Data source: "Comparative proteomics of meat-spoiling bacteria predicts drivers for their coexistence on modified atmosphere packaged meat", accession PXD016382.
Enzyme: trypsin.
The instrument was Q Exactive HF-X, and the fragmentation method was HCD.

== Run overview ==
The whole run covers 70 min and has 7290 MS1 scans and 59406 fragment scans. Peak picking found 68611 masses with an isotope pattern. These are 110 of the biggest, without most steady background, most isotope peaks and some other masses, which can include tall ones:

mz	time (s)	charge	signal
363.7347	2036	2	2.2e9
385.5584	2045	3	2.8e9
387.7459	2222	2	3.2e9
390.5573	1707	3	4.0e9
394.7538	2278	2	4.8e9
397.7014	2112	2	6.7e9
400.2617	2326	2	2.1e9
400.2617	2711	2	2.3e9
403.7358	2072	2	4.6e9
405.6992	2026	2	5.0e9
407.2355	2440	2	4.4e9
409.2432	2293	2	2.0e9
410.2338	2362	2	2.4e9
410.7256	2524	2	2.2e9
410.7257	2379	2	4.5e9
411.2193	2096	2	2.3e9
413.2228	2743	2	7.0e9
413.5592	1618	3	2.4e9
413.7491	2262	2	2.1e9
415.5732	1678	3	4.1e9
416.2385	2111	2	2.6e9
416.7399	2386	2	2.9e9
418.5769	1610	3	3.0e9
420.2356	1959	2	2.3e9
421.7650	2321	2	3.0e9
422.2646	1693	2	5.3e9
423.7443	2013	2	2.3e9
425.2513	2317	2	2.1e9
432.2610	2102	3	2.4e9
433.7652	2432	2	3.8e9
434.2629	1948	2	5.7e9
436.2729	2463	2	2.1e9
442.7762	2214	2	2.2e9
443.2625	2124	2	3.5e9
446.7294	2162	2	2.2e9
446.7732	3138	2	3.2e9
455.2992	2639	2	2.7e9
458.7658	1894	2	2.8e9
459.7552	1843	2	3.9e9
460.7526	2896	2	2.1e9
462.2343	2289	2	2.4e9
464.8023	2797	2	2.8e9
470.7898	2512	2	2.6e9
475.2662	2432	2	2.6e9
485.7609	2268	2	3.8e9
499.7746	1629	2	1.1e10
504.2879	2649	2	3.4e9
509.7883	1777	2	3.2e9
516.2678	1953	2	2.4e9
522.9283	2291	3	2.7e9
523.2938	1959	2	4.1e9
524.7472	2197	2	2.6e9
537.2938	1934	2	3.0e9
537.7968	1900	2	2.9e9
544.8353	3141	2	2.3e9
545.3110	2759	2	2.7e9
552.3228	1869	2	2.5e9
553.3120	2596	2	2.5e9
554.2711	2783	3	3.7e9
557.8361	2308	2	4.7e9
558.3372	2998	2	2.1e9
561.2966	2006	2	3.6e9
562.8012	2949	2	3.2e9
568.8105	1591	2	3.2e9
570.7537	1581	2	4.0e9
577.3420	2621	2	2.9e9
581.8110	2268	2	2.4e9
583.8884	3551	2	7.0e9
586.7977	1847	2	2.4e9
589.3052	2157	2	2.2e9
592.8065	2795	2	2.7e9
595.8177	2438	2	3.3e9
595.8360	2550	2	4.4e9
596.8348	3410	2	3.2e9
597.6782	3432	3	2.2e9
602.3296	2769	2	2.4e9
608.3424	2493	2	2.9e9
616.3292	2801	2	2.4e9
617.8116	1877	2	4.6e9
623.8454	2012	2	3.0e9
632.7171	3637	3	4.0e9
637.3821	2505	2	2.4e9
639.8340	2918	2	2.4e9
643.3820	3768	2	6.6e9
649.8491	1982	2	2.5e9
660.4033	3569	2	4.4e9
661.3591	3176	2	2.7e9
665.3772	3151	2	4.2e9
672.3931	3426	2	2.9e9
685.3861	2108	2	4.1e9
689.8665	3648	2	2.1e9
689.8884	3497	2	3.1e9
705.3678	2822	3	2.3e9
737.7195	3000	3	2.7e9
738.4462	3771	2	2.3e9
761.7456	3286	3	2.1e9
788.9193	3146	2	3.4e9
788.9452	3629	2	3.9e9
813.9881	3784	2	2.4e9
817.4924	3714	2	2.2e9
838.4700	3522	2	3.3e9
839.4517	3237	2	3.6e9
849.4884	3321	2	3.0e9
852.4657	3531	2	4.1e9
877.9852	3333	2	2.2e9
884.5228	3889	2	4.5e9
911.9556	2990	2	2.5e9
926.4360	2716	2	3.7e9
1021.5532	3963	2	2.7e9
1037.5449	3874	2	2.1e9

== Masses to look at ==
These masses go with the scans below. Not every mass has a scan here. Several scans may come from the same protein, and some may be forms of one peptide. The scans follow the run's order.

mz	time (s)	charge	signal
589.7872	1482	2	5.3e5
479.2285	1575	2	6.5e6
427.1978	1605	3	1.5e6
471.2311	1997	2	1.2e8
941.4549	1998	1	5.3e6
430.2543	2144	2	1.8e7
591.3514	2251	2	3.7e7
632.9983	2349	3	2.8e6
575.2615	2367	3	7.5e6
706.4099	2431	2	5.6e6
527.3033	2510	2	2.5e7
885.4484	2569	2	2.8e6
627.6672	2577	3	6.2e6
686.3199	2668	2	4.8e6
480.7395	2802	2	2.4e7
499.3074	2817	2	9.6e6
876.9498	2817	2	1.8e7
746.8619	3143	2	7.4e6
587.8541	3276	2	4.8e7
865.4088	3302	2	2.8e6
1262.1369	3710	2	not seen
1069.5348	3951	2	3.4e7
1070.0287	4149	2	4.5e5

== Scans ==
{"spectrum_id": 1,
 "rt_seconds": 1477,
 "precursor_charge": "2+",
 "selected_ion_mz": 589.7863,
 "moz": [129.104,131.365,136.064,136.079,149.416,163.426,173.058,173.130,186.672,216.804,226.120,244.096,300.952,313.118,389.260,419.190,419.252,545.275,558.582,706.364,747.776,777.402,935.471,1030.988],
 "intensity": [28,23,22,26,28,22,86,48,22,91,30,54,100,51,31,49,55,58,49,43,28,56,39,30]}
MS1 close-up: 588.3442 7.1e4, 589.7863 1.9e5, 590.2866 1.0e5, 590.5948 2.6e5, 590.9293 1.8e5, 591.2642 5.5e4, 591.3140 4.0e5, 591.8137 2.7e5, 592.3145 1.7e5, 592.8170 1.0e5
Labelled peaks:
129.104 → y1-H2O
173.058 → b2
244.096 → b3
313.118 → b4-H2O
706.364 → y7
777.402 → y8
935.471 → y10
Best match: DGASAAM(ox)ANAGVK - high

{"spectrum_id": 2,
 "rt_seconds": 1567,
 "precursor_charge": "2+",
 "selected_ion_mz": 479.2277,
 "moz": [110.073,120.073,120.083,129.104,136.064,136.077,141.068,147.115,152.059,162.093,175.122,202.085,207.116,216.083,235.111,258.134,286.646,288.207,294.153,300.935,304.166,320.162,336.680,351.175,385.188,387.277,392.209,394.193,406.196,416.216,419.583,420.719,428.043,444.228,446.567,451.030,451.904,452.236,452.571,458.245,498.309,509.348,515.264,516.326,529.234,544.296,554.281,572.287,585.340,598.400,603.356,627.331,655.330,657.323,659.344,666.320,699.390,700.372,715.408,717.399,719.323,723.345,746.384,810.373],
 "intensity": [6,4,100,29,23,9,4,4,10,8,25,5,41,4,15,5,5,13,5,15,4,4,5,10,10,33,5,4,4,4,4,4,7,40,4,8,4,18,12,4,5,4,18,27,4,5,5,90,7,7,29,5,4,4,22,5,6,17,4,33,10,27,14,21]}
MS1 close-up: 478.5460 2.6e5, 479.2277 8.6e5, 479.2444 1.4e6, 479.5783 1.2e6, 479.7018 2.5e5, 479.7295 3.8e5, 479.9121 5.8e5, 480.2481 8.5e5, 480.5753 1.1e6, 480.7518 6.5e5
Labelled peaks:
120.083 → F immonium
129.104 → y1-H2O
147.115 → y1
207.116 → a2
235.111 → b2
294.153 → y2
351.175 → y3
659.344 → y7-CH4SO
666.320 → y6
723.345 → y7
746.384 → y8-CH4SO
810.373 → y8
Best match: FSGSVEGM(ox)K - very high

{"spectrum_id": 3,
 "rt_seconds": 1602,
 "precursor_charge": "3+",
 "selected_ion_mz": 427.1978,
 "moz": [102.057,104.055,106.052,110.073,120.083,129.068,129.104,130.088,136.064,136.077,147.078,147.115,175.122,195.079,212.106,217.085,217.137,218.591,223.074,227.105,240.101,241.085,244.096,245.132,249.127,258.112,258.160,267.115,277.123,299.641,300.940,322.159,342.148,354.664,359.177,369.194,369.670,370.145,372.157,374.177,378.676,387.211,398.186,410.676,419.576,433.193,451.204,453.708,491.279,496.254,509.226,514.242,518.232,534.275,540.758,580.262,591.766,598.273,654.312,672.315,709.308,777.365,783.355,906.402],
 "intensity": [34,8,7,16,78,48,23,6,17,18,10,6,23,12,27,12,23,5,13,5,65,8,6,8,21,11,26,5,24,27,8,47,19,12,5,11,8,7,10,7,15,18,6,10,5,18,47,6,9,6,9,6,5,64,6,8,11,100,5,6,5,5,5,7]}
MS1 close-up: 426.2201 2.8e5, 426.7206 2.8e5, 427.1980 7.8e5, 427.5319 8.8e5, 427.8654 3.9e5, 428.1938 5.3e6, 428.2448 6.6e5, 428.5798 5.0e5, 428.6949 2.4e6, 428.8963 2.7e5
Labelled peaks:
102.057 → E immonium
106.052 → y1
110.073 → H immonium
120.083 → F immonium
136.077 → Y immonium
217.085 → y2-H2O
217.137 → a2
244.096 → internal-EGG
245.132 → b2
372.157 → y3
374.177 → b3
453.708 → y8(2+)
509.226 → y9-H2O(2+)
514.242 → b9-H2O(2+)
518.232 → y9(2+)
591.766 → y10(2+)
777.365 → y7
906.402 → y8
Best match: PFEEGGYKHES - high

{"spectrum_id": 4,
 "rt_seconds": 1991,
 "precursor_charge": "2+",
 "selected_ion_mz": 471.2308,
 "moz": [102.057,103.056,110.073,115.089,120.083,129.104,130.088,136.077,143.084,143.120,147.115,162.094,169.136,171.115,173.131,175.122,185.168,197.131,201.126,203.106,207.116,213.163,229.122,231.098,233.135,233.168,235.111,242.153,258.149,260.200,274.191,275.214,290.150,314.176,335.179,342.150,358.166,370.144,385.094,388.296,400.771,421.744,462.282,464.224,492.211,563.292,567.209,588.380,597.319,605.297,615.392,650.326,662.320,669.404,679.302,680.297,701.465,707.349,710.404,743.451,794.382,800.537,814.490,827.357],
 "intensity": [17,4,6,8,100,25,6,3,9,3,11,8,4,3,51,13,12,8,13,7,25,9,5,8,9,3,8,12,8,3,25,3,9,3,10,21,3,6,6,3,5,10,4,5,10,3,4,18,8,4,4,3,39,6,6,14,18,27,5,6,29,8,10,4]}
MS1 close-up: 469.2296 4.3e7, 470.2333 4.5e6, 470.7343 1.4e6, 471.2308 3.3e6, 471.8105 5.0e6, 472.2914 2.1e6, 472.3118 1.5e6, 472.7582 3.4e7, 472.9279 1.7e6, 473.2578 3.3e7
Relative to scan 2, the neutral mass is about 15.99 Da lighter. Recurring here: that scan's b2 and y1. Shifted by that mass: that scan's y3 to 335.179, y6 to 650.326, y7 to 707.349, y8 to 794.382.
Labelled peaks:
102.057 → E immonium
120.083 → F immonium
129.104 → y1-H2O
130.088 → y1-NH3
147.115 → y1
207.116 → a2
235.111 → b2
335.179 → y3
464.224 → y4
563.292 → y5
650.326 → y6
707.349 → y7
794.382 → y8
Best match: FSGSVEGMK - very high
Probable co-eluting peptide: KAQLIDVR [z=2] - y1 175.122, y2 274.191, y5 615.392, b6 669.404, y6 743.451, y7 814.490

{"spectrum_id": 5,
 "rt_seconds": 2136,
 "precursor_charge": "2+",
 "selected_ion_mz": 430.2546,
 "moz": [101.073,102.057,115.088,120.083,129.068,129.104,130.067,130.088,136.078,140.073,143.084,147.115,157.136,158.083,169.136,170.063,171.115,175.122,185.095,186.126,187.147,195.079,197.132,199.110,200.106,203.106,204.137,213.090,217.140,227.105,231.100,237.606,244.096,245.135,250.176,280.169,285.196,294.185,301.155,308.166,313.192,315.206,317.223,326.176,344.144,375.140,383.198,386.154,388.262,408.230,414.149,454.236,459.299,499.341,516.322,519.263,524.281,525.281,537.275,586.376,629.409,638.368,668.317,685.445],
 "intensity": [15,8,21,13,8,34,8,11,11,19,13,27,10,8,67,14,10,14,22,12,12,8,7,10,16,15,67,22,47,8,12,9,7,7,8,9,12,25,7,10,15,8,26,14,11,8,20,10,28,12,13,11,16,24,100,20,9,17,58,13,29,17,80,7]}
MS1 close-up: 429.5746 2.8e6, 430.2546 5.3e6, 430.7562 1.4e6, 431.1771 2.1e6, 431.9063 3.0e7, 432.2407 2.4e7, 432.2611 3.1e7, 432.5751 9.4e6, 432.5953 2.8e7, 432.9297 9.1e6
Labelled peaks:
102.057 → a1
129.104 → y1-H2O
130.088 → y1-NH3
147.115 → y1
186.126 → y2-H2O
200.106 → internal-GAA
203.106 → a2
204.137 → y2
213.090 → b2-H2O
231.100 → b2
313.192 → internal-LGAA
315.206 → y7(2+)
317.223 → y3
326.176 → b3-H2O
383.198 → b4-H2O
388.262 → y4
454.236 → b5-H2O
459.299 → y5
516.322 → y6
629.409 → y7
Best match: ETLGAAIGK - very high

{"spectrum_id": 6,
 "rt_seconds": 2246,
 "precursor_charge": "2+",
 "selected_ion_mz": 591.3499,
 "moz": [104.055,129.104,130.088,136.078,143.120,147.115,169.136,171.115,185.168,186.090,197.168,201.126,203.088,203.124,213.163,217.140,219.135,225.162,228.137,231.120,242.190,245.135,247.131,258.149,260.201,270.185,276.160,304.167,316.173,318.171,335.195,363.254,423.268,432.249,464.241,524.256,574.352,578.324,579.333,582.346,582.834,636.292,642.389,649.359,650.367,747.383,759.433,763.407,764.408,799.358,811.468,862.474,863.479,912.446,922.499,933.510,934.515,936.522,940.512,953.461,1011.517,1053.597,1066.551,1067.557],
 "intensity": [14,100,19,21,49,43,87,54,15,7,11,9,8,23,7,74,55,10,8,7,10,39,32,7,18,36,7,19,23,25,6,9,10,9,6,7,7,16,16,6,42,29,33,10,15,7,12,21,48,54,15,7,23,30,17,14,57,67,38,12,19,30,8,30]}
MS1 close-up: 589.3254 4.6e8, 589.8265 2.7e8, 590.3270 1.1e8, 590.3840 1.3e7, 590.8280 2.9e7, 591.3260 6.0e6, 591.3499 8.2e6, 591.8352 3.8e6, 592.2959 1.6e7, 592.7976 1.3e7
Labelled peaks:
129.104 → y1-H2O
130.088 → y1-NH3
136.078 → Y immonium
147.115 → y1
225.162 → b2-NH3
242.190 → b2
260.201 → y2
423.268 → y3
582.346 → precursor-H2O(2+)
582.834 → precursor-NH3(2+)
759.433 → b7
811.468 → y7
922.499 → b8
940.512 → y8
1053.597 → y9
Best match: KLESSTLYLK - very high
Probable co-eluting peptide: AVVLYGDESTK [z=2] - b2 171.115, b3 270.185, y3 335.195, y4 464.241, y6 636.292, y7 799.358, y8 912.446, y9 1011.517

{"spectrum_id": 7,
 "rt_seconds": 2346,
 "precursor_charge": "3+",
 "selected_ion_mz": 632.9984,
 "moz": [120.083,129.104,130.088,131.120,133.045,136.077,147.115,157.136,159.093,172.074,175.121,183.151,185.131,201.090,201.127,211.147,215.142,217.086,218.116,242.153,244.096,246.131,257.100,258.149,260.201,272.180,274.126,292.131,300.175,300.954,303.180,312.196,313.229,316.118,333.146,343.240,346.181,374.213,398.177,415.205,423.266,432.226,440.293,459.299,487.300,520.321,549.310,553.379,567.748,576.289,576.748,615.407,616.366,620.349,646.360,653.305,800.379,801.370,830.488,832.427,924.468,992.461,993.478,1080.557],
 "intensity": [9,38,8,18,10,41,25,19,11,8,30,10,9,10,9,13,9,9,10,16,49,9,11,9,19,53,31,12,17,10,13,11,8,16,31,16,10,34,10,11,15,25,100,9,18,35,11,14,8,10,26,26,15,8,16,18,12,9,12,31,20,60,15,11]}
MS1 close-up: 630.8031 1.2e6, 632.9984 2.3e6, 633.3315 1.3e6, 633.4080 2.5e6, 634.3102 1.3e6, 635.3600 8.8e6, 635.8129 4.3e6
Labelled peaks:
129.104 → y1-H2O
130.088 → y1-NH3
136.077 → Y immonium
147.115 → y1
258.149 → internal-ASV
343.240 → y3
346.181 → b3-NH3
374.213 → internal-YIP
423.266 → y4-NH3
432.226 → b4-H2O
440.293 → y4
549.310 → b5
553.379 → y5
620.349 → b6
830.488 → y7
Best match: KYASVAGENM(ox)NYIPPVK - high

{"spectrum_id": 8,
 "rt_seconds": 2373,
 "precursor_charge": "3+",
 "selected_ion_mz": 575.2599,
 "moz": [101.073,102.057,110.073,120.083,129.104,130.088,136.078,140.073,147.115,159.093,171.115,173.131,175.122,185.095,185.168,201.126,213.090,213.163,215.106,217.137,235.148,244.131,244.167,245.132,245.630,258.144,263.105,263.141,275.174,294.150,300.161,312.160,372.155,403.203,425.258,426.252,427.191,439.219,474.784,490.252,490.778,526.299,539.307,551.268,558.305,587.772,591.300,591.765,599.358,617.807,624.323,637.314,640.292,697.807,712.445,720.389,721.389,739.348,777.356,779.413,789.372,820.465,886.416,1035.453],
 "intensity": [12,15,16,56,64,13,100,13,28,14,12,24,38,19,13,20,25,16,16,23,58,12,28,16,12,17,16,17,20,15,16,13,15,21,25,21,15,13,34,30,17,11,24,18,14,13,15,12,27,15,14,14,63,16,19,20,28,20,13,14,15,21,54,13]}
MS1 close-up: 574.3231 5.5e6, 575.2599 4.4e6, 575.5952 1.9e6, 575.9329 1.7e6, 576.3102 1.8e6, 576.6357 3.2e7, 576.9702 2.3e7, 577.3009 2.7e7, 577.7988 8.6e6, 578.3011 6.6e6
Labelled peaks:
102.057 → a1
110.073 → H immonium
120.083 → F immonium
136.078 → Y immonium
213.090 → b2-H2O
312.160 → b3-H2O
372.155 → y3
427.191 → b4-H2O
591.765 → y10(2+)
640.292 → y11(2+)
697.807 → y12(2+)
1035.453 → y9
Best match: ETVDPFEEGGYKHES - high

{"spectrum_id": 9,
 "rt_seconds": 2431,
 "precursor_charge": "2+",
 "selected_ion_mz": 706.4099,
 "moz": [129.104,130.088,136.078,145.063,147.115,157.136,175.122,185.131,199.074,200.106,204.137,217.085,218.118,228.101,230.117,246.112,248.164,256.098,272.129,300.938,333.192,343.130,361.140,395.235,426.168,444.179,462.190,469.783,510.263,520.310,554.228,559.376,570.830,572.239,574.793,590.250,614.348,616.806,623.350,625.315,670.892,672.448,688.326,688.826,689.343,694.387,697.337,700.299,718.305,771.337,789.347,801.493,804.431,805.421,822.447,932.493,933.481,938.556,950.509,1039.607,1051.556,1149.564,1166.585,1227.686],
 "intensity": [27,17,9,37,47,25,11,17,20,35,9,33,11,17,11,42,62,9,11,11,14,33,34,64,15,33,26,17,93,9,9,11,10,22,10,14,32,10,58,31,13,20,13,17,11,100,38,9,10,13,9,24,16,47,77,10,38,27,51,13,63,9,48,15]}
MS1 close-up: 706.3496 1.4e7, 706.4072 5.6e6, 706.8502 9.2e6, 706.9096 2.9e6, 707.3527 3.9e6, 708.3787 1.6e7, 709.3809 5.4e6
Labelled peaks:
157.136 → a2
175.122 → y1
185.131 → b2
333.192 → y3
469.783 → y8(2+)
520.310 → y9(2+)
570.830 → y10(2+)
614.348 → y11(2+)
670.892 → y12(2+)
672.448 → y6
801.493 → y7
938.556 → y8
1039.607 → y9
1227.686 → y11
Best match: ALSTTHEILIASR - high

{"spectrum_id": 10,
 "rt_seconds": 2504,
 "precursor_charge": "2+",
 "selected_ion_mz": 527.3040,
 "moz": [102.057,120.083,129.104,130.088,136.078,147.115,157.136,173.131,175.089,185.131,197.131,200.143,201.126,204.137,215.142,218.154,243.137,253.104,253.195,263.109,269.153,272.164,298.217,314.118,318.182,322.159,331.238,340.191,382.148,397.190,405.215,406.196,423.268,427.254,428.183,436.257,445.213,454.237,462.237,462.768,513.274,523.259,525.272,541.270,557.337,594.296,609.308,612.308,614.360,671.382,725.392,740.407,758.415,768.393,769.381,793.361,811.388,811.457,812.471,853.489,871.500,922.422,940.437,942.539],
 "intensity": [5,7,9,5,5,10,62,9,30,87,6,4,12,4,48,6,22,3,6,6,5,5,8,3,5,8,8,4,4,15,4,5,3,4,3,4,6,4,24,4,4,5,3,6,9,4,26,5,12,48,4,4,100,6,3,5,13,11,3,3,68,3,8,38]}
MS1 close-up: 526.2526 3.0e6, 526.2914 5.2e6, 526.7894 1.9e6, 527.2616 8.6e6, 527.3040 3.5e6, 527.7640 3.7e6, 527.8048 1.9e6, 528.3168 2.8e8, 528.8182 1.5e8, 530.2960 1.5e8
Compared with scan 6, the neutral mass is about 128.09 Da lighter. Shared peaks include that scan's y1, y3 and y7.
Labelled peaks:
130.088 → y1-NH3
136.078 → Y immonium
147.115 → y1
215.142 → a2
243.137 → b2
423.268 → y3
462.237 → y8-NH3(2+)
811.457 → y7
Best match: LESSTLYLK - moderate

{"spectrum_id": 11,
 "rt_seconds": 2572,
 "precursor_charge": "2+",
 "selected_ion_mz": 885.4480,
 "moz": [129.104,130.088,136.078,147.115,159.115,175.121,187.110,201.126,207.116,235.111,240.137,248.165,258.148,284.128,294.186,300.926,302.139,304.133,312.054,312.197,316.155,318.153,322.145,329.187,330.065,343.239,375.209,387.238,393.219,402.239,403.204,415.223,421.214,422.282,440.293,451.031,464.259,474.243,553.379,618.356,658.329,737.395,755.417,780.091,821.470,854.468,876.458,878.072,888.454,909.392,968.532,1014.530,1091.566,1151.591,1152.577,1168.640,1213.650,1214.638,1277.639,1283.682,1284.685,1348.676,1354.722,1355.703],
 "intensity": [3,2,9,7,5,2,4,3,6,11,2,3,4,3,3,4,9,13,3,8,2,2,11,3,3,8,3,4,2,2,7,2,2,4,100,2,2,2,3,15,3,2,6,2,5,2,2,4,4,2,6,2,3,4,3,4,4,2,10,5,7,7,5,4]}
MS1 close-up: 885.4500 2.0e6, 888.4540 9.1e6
Labelled peaks:
129.104 → y1-H2O
130.088 → y1-NH3
136.078 → Y immonium
147.115 → y1
159.115 → internal-SV-CO
187.110 → internal-SV
207.116 → a2
235.111 → b2
240.137 → internal-ASV-H2O
258.148 → internal-ASV
294.186 → internal-PPV
304.133 → b3-H2O
322.145 → b3
329.187 → internal-ASVA
343.239 → y3
393.219 → a4
403.204 → b4-H2O
421.214 → b4
422.282 → y4-H2O
440.293 → y4
474.243 → b5-H2O
553.379 → y5
1091.566 → y9
1277.639 → y11
1284.685 → y12-CH4SO
1348.676 → y12
Best match: YASVAGENM(ox)NYIPPVK picked at isotope +1 - very high

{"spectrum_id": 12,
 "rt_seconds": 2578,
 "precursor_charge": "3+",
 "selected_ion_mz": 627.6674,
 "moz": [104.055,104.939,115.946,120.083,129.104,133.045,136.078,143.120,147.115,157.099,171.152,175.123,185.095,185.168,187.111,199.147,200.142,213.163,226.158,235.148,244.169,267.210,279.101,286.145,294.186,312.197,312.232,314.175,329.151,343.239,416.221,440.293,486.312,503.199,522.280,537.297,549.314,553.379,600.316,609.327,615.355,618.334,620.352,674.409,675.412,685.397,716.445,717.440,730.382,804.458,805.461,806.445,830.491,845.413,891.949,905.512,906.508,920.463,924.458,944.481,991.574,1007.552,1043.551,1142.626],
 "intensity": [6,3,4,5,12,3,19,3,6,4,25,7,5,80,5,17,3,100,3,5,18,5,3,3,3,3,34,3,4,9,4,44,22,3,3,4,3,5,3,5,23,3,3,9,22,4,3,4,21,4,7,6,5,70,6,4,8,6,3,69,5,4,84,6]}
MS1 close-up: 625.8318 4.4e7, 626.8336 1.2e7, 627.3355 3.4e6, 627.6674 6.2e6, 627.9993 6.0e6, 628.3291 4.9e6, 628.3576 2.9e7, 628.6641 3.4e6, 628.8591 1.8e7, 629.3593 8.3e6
Compared with scan 7, the neutral mass is about 15.99 Da lighter. The peaks in common include scan 7's b5, b6, y1, y3, y4, y5 and y7.
Labelled peaks:
104.055 → M immonium
129.104 → y1-H2O
136.078 → Y immonium
147.115 → y1
294.186 → internal-PPV
343.239 → y3
440.293 → y4
549.314 → b5
553.379 → y5
620.352 → b6
716.445 → y6
830.491 → y7
920.463 → b9
Best match: KYASVAGENMNYIPPVK - high

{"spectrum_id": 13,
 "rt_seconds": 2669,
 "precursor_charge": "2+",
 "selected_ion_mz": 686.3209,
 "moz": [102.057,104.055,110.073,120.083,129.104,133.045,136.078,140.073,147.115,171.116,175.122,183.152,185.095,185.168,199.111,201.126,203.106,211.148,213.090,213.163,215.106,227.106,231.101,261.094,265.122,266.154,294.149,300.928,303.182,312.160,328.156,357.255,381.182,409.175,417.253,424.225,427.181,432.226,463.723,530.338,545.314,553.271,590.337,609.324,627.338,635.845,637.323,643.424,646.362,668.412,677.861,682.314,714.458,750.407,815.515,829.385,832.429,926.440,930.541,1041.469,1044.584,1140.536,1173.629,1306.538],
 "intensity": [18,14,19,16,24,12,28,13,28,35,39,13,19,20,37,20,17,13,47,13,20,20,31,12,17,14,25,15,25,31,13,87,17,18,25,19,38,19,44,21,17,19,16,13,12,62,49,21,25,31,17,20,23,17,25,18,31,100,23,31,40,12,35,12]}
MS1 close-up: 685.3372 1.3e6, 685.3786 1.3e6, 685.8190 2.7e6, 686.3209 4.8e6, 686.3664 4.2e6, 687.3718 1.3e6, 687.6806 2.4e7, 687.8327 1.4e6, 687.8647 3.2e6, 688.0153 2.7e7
Labelled peaks:
102.057 → a1
120.083 → F immonium
129.104 → y1-H2O
136.078 → Y immonium
147.115 → y1
203.106 → a2
213.090 → b2-H2O
231.101 → b2
312.160 → b3-H2O
424.225 → y4
463.723 → y8(2+)
553.271 → y5
682.314 → y6
829.385 → y7
926.440 → y8
1041.469 → y9
1140.536 → y10
Best match: ETVDPFEEGGYK picked at isotope +1 - very high

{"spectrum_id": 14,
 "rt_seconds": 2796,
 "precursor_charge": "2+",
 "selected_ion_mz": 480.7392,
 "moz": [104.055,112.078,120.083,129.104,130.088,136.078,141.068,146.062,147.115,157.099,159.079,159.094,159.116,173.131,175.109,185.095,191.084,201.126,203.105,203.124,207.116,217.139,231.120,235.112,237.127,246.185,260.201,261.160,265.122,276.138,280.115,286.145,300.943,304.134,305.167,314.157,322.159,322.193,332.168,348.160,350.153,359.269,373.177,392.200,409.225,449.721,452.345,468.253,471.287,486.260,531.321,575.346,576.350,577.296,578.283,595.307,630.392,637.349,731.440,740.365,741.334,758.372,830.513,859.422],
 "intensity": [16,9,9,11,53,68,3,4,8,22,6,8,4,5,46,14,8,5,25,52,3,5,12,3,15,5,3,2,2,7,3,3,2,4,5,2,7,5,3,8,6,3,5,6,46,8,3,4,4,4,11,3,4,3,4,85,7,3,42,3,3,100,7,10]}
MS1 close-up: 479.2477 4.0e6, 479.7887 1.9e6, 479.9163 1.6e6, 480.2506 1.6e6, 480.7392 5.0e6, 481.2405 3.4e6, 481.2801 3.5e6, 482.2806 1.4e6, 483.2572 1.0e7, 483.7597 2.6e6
Labelled peaks:
120.083 → F immonium
136.078 → Y immonium
159.094 → W immonium
175.109 → a2
185.095 → b2-H2O
203.105 → b2
207.116 → internal-SF-CO
235.112 → internal-SF
237.127 → internal-TY-CO
265.122 → internal-TY
305.167 → y2-NH3
322.159 → internal-YW-CO
322.193 → y2
348.160 → b3-H2O
350.153 → internal-YW
392.200 → y3-NH3
409.225 → y3
577.296 → y4-H2O
578.283 → y4-NH3
595.307 → y4
740.365 → y5-H2O
758.372 → y5
859.422 → y6
Best match: TTYWSFR - very high
Probable co-eluting peptide: MVTVGDIVK [z=2] - y1 147.115, b2 231.120, y2 246.185, b3 332.168, y3 359.269, y5 531.321, y6 630.392, y7 731.440, y8 830.513

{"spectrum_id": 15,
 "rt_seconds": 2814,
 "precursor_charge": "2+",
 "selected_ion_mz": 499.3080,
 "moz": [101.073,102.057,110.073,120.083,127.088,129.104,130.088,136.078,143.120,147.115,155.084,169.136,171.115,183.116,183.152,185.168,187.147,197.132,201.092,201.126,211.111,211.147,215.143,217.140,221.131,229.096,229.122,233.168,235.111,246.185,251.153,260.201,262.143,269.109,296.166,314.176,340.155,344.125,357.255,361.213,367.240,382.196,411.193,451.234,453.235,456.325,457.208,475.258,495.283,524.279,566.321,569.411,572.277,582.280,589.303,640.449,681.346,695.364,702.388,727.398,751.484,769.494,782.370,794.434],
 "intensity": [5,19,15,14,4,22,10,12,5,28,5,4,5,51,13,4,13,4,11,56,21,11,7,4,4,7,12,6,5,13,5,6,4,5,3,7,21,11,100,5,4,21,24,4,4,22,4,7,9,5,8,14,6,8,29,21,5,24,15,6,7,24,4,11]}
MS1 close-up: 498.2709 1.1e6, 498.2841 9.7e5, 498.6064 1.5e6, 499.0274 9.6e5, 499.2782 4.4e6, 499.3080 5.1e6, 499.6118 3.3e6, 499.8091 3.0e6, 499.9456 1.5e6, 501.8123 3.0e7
Labelled peaks:
102.057 → a1
129.104 → y1-H2O
130.088 → y1-NH3
147.115 → y1
169.136 → internal-VP-CO
183.152 → internal-PI-CO
197.132 → internal-VP
201.126 → a2
211.111 → b2-H2O
211.147 → internal-PI
229.122 → b2
260.201 → y2
296.166 → internal-EAL-H2O
314.176 → internal-EAL
340.155 → b3-H2O
357.255 → y3
411.193 → b4-H2O
456.325 → y4
524.279 → b5-H2O
569.411 → y5
640.449 → y6
751.484 → y7-H2O
769.494 → y7
Best match: EVEALVPIK - very high
Probable co-eluting peptide: IMHIAEVLNNDVK [z=3] - y2 246.185, y3 361.213, b3 382.196, y4 475.258, b4 495.283, b5 566.321, y5 589.303, b6 695.364, y6 702.388, b7 794.434

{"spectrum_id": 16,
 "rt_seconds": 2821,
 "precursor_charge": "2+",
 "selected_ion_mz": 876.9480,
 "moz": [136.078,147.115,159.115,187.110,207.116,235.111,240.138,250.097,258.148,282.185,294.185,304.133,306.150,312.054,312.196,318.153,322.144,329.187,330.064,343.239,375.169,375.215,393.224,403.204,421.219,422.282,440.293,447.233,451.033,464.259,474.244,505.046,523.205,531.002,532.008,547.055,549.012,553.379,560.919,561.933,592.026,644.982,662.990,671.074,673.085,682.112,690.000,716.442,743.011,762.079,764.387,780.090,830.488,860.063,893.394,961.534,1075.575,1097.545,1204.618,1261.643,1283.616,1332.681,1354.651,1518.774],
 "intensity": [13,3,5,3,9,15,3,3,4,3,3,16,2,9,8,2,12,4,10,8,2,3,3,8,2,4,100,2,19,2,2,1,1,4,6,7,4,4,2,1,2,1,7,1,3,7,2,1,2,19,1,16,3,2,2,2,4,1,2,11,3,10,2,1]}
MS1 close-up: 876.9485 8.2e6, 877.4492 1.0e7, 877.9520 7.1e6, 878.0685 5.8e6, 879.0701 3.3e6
Compared with scan 12, this peptide measures about 128.10 Da lighter. Recurring here: that scan's y1, y3, y4, y5, y6 and y7.
Labelled peaks:
136.078 → Y immonium
147.115 → y1
159.115 → internal-SV-CO
187.110 → internal-SV
207.116 → a2
235.111 → b2
240.138 → internal-ASV-H2O
258.148 → internal-ASV
294.185 → internal-PPV
304.133 → b3-H2O
322.144 → b3
329.187 → internal-ASVA
343.239 → y3
403.204 → b4-H2O
422.282 → y4-H2O
440.293 → y4
474.244 → b5-H2O
523.205 → internal-NMNY
553.379 → y5
716.442 → y6
830.488 → y7
961.534 → y8
1075.575 → y9
1204.618 → y10
1261.643 → y11
1332.681 → y12
1518.774 → y14
Best match: YASVAGENMNYIPPVK - very high

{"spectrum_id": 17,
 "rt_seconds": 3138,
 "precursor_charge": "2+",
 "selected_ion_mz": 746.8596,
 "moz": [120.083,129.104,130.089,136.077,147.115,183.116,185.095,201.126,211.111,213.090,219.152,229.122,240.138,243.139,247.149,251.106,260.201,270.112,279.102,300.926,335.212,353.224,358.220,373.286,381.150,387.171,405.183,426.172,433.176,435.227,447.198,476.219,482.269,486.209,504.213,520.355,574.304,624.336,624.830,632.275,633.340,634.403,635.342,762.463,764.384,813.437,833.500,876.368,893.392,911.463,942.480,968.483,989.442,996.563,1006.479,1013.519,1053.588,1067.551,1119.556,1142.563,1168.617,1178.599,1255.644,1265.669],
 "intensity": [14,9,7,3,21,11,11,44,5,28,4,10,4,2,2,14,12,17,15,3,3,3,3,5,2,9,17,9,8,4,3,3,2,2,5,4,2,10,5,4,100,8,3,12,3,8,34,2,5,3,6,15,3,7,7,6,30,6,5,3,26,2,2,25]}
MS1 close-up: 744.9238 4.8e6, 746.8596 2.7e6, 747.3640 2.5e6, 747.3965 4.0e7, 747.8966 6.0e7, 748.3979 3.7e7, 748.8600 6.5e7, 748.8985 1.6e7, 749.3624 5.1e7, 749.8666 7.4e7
Labelled peaks:
120.083 → F immonium
129.104 → y1-H2O
130.089 → y1-NH3
136.077 → Y immonium
147.115 → y1
251.106 → a2
279.102 → b2
426.172 → b3
435.227 → y4
635.342 → y6
764.384 → y7
911.463 → y8
968.483 → y9
1067.551 → y10
Best match: DYFVGFETVSSNK - very high

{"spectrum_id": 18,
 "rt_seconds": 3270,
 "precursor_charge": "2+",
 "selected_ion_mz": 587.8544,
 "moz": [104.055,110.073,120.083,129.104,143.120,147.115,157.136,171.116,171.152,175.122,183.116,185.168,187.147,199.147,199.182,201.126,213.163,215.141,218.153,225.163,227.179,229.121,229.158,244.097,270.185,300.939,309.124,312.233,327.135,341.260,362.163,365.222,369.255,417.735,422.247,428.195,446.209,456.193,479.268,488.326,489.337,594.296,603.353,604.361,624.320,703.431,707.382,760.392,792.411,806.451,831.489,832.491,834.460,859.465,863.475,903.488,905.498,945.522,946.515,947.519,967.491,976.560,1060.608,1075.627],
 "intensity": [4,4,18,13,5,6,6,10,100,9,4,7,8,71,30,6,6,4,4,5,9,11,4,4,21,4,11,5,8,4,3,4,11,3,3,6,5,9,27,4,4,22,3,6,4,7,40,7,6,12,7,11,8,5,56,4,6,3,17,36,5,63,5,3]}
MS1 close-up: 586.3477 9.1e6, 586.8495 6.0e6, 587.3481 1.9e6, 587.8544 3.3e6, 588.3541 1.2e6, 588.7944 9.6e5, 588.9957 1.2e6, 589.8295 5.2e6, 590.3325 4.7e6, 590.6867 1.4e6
Labelled peaks:
120.083 → F immonium
129.104 → y1-H2O
143.120 → internal-LG-CO
147.115 → y1
171.116 → internal-LG
171.152 → a2
185.168 → internal-VL-CO
199.147 → b2
201.126 → y2-NH3
213.163 → internal-VL
218.153 → y2
229.121 → internal-LD
270.185 → internal-VLG
312.233 → b3
341.260 → a4
365.222 → y3
369.255 → b4
422.247 → y4
479.268 → y5
594.296 → y6
707.382 → y7
806.451 → y8
863.475 → y9
976.560 → y10
1075.627 → y11
Best match: VVLGVLDGGFAK - very high

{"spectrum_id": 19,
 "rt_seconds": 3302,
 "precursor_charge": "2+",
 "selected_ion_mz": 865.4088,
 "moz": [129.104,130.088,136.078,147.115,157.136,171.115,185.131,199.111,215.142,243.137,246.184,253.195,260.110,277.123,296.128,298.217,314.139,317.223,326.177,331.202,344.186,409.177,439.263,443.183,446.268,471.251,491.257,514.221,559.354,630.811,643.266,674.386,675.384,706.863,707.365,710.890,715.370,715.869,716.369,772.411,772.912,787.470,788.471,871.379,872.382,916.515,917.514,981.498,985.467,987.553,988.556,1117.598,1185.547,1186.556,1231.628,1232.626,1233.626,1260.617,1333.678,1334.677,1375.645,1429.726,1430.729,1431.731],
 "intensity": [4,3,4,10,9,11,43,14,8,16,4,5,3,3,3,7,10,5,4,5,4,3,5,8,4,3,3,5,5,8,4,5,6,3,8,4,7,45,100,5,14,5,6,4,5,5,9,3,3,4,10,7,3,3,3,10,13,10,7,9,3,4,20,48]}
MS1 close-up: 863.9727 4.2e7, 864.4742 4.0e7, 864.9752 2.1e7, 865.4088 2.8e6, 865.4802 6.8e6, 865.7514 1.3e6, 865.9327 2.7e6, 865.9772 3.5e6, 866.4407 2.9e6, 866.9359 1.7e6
Labelled peaks:
260.110 → b2
981.498 → y9
Best match: MQTSDSVLSSIGM(ox)AMR - very low; or MQTSDSVLSSIGMAM(ox)R - very low
Same sequence; the site is what is uncertain.

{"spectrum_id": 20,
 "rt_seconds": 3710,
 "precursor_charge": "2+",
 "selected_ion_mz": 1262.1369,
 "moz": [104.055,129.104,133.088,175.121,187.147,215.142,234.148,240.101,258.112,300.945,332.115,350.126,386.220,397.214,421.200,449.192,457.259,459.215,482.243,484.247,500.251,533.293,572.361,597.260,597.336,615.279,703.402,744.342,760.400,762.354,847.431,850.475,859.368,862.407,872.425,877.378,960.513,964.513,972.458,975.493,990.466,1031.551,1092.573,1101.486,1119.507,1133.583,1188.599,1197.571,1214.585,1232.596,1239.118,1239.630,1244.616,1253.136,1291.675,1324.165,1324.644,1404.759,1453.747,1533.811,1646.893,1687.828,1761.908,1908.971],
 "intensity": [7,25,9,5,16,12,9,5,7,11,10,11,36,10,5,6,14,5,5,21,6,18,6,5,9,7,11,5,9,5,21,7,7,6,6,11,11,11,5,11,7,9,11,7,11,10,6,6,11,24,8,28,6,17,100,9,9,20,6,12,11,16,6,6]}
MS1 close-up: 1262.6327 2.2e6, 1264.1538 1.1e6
Labelled peaks:
129.104 → y1-H2O
234.148 → y2
240.101 → b2-H2O
258.112 → b2
397.214 → y3
482.243 → b4-H2O
484.247 → y4
500.251 → b4
597.336 → y5
615.279 → b5
744.342 → b6-H2O
760.400 → y6
762.354 → b6
847.431 → y7
859.368 → b7-H2O
877.378 → b7
960.513 → y8
972.458 → b8-H2O
990.466 → b8
1031.551 → y9
1101.486 → b9-H2O
1119.507 → b9
1133.583 → y19(2+)
1188.599 → y20-H2O(2+)
1214.585 → b10-H2O
1232.596 → b10
1253.136 → precursor-H2O(2+)
1291.675 → y11
1404.759 → y12
1533.811 → y13
1646.893 → y14
1761.908 → y15
1908.971 → y16
Best match: EQKNDFDLEIPYALSYLSYSK - very high

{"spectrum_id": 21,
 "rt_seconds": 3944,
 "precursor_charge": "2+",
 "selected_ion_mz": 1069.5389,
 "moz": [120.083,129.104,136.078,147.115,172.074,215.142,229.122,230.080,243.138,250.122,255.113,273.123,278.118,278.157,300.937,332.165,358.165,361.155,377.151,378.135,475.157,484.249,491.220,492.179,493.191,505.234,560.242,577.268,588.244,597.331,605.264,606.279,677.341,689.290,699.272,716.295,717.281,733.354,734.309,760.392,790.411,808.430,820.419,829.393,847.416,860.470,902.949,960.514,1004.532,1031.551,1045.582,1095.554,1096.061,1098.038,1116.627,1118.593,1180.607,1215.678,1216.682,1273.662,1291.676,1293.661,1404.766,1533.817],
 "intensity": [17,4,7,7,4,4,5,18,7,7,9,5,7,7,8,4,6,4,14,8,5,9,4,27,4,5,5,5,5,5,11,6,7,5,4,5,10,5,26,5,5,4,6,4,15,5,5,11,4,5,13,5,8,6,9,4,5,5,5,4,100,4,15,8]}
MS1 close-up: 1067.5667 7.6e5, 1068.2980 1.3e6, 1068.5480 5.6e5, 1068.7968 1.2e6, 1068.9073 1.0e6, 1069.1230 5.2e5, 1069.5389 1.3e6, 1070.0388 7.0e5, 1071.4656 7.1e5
Relative to scan 20, the neutral mass is about 385.20 Da lighter. Recurring here: scan 20's y4, y5, y6, y8, y9, y11, y12 and y13. Moved by the same mass: that scan's b5 to 230.080 (b2 here), b6 to 377.151 (b3 here), b7 to 492.179 (b4 here), b8 to 605.264 (b5 here), b9 to 734.309 (b6 here).
Labelled peaks:
120.083 → F immonium
129.104 → y1-H2O
136.078 → Y immonium
147.115 → y1
215.142 → internal-LE-CO
229.122 → internal-DL
230.080 → b2
243.138 → internal-LE
332.165 → internal-PYA
358.165 → internal-DLE
377.151 → b3
378.135 → internal-DFD
475.157 → b4-NH3
484.249 → y4
491.220 → internal-DFDL
492.179 → b4
505.234 → internal-FDLE
577.268 → a5
588.244 → b5-NH3
597.331 → y5
605.264 → b5
716.295 → b6-H2O
717.281 → b6-NH3
734.309 → b6
760.392 → y6
829.393 → b7-H2O
960.514 → y8
1031.551 → y9
1273.662 → y11-H2O
1291.676 → y11
1404.766 → y12
1533.817 → y13
Best match: NDFDLEIPYALSYLSYSK - very high

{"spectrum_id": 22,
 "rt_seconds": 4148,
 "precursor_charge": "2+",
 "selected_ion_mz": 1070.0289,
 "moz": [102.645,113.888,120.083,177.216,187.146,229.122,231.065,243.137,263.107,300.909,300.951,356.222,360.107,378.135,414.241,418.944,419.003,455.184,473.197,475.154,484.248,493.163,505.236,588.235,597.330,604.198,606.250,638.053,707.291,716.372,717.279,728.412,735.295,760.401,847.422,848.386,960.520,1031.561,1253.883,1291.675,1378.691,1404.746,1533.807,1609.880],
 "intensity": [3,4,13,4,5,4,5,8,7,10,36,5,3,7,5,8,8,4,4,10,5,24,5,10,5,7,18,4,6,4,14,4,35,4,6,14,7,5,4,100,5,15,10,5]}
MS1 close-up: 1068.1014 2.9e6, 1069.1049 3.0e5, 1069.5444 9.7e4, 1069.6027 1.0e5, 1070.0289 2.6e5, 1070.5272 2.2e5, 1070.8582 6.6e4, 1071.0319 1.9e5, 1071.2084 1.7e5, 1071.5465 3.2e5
Relative to scan 21, this peptide measures about 0.98 Da heavier. The peaks in common include scan 21's y4, y5, y6, y8, y9, y11 and y13. Moved by the same mass: that scan's b2 to 231.065, b3 to 378.135, b4 to 493.163, b5 to 606.250, b6 to 735.295.
Labelled peaks:
120.083 → F immonium
229.122 → internal-DL
231.065 → b2
243.137 → internal-LE
263.107 → internal-DF
356.222 → internal-LEI
378.135 → b3
475.154 → b4-H2O
484.248 → y4
493.163 → b4
505.236 → internal-FDLE
588.235 → b5-H2O
597.330 → y5
606.250 → b5
717.279 → b6-H2O
735.295 → b6
760.401 → y6
848.386 → b7
960.520 → y8
1031.561 → y9
1291.675 → y11
1533.807 → y13
Best match: N(deam)DFDLEIPYALSYLSYSK - very high

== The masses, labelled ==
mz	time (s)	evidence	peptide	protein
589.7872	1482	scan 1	DGASAAM(ox)ANAGVK	Short chain dehydrogenase (A0A1D2K6P8)
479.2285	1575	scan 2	FSGSVEGM(ox)K	cydA
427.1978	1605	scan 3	PFEEGGYKHES	cydA
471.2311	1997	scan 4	FSGSVEGMK	cydA
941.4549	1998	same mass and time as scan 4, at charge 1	FSGSVEGMK	cydA
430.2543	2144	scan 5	ETLGAAIGK	rulQ
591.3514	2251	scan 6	KLESSTLYLK	cydA
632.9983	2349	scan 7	KYASVAGENM(ox)NYIPPVK	cydA
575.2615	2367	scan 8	ETVDPFEEGGYKHES	cydA
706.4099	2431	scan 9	ALSTTHEILIASR	Short chain dehydrogenase (A0A1D2K6P8)
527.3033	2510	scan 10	LESSTLYLK (uncertain)	cydA, if the peptide is right
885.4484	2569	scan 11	YASVAGENM(ox)NYIPPVK picked at isotope +1	cydA
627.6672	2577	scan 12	KYASVAGENMNYIPPVK	cydA
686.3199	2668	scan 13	ETVDPFEEGGYK picked at isotope +1	cydA
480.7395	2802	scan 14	TTYWSFR	cydA
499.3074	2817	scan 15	EVEALVPIK	ylqD
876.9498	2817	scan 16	YASVAGENMNYIPPVK	cydA
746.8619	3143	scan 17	DYFVGFETVSSNK	Short chain dehydrogenase (A0A1D2K6P8)
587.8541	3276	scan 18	VVLGVLDGGFAK	rulQ
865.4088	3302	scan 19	MQTSDSVLSSIGM(ox)AMR (only a guess)	rulQ, if the peptide is right
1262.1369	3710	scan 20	EQKNDFDLEIPYALSYLSYSK	cydA
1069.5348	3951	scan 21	NDFDLEIPYALSYLSYSK	cydA
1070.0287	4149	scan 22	N(deam)DFDLEIPYALSYLSYSK	cydA

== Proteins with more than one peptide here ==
- Scans 1, 9 and 17: 3 peptides of Short chain dehydrogenase (CNY62_01520, A0A1D2K6P8). These scans cover residues 20-32, 121-133 and 166-178 of its 200 residues.
- Scans 2, 3, 4, 6, 7, 8, 11, 12, 13, 14, 16, 20, 21 and 22: 10 peptides of Cytochrome bb' ubiquinol oxidase (Subunit I) (cydA, A0A1D2KF79). These scans cover residues 276-305, 314-337, 361-370 and 458-472 of its 472 residues. Scan 10 may belong here too.
- Scans 5 and 18: 2 peptides of K-turn RNA binding protein (rulQ, A0A1D2KQW7). These scans cover residues 71-79 and 83-94 of its 103 residues. Scan 19 may belong here too.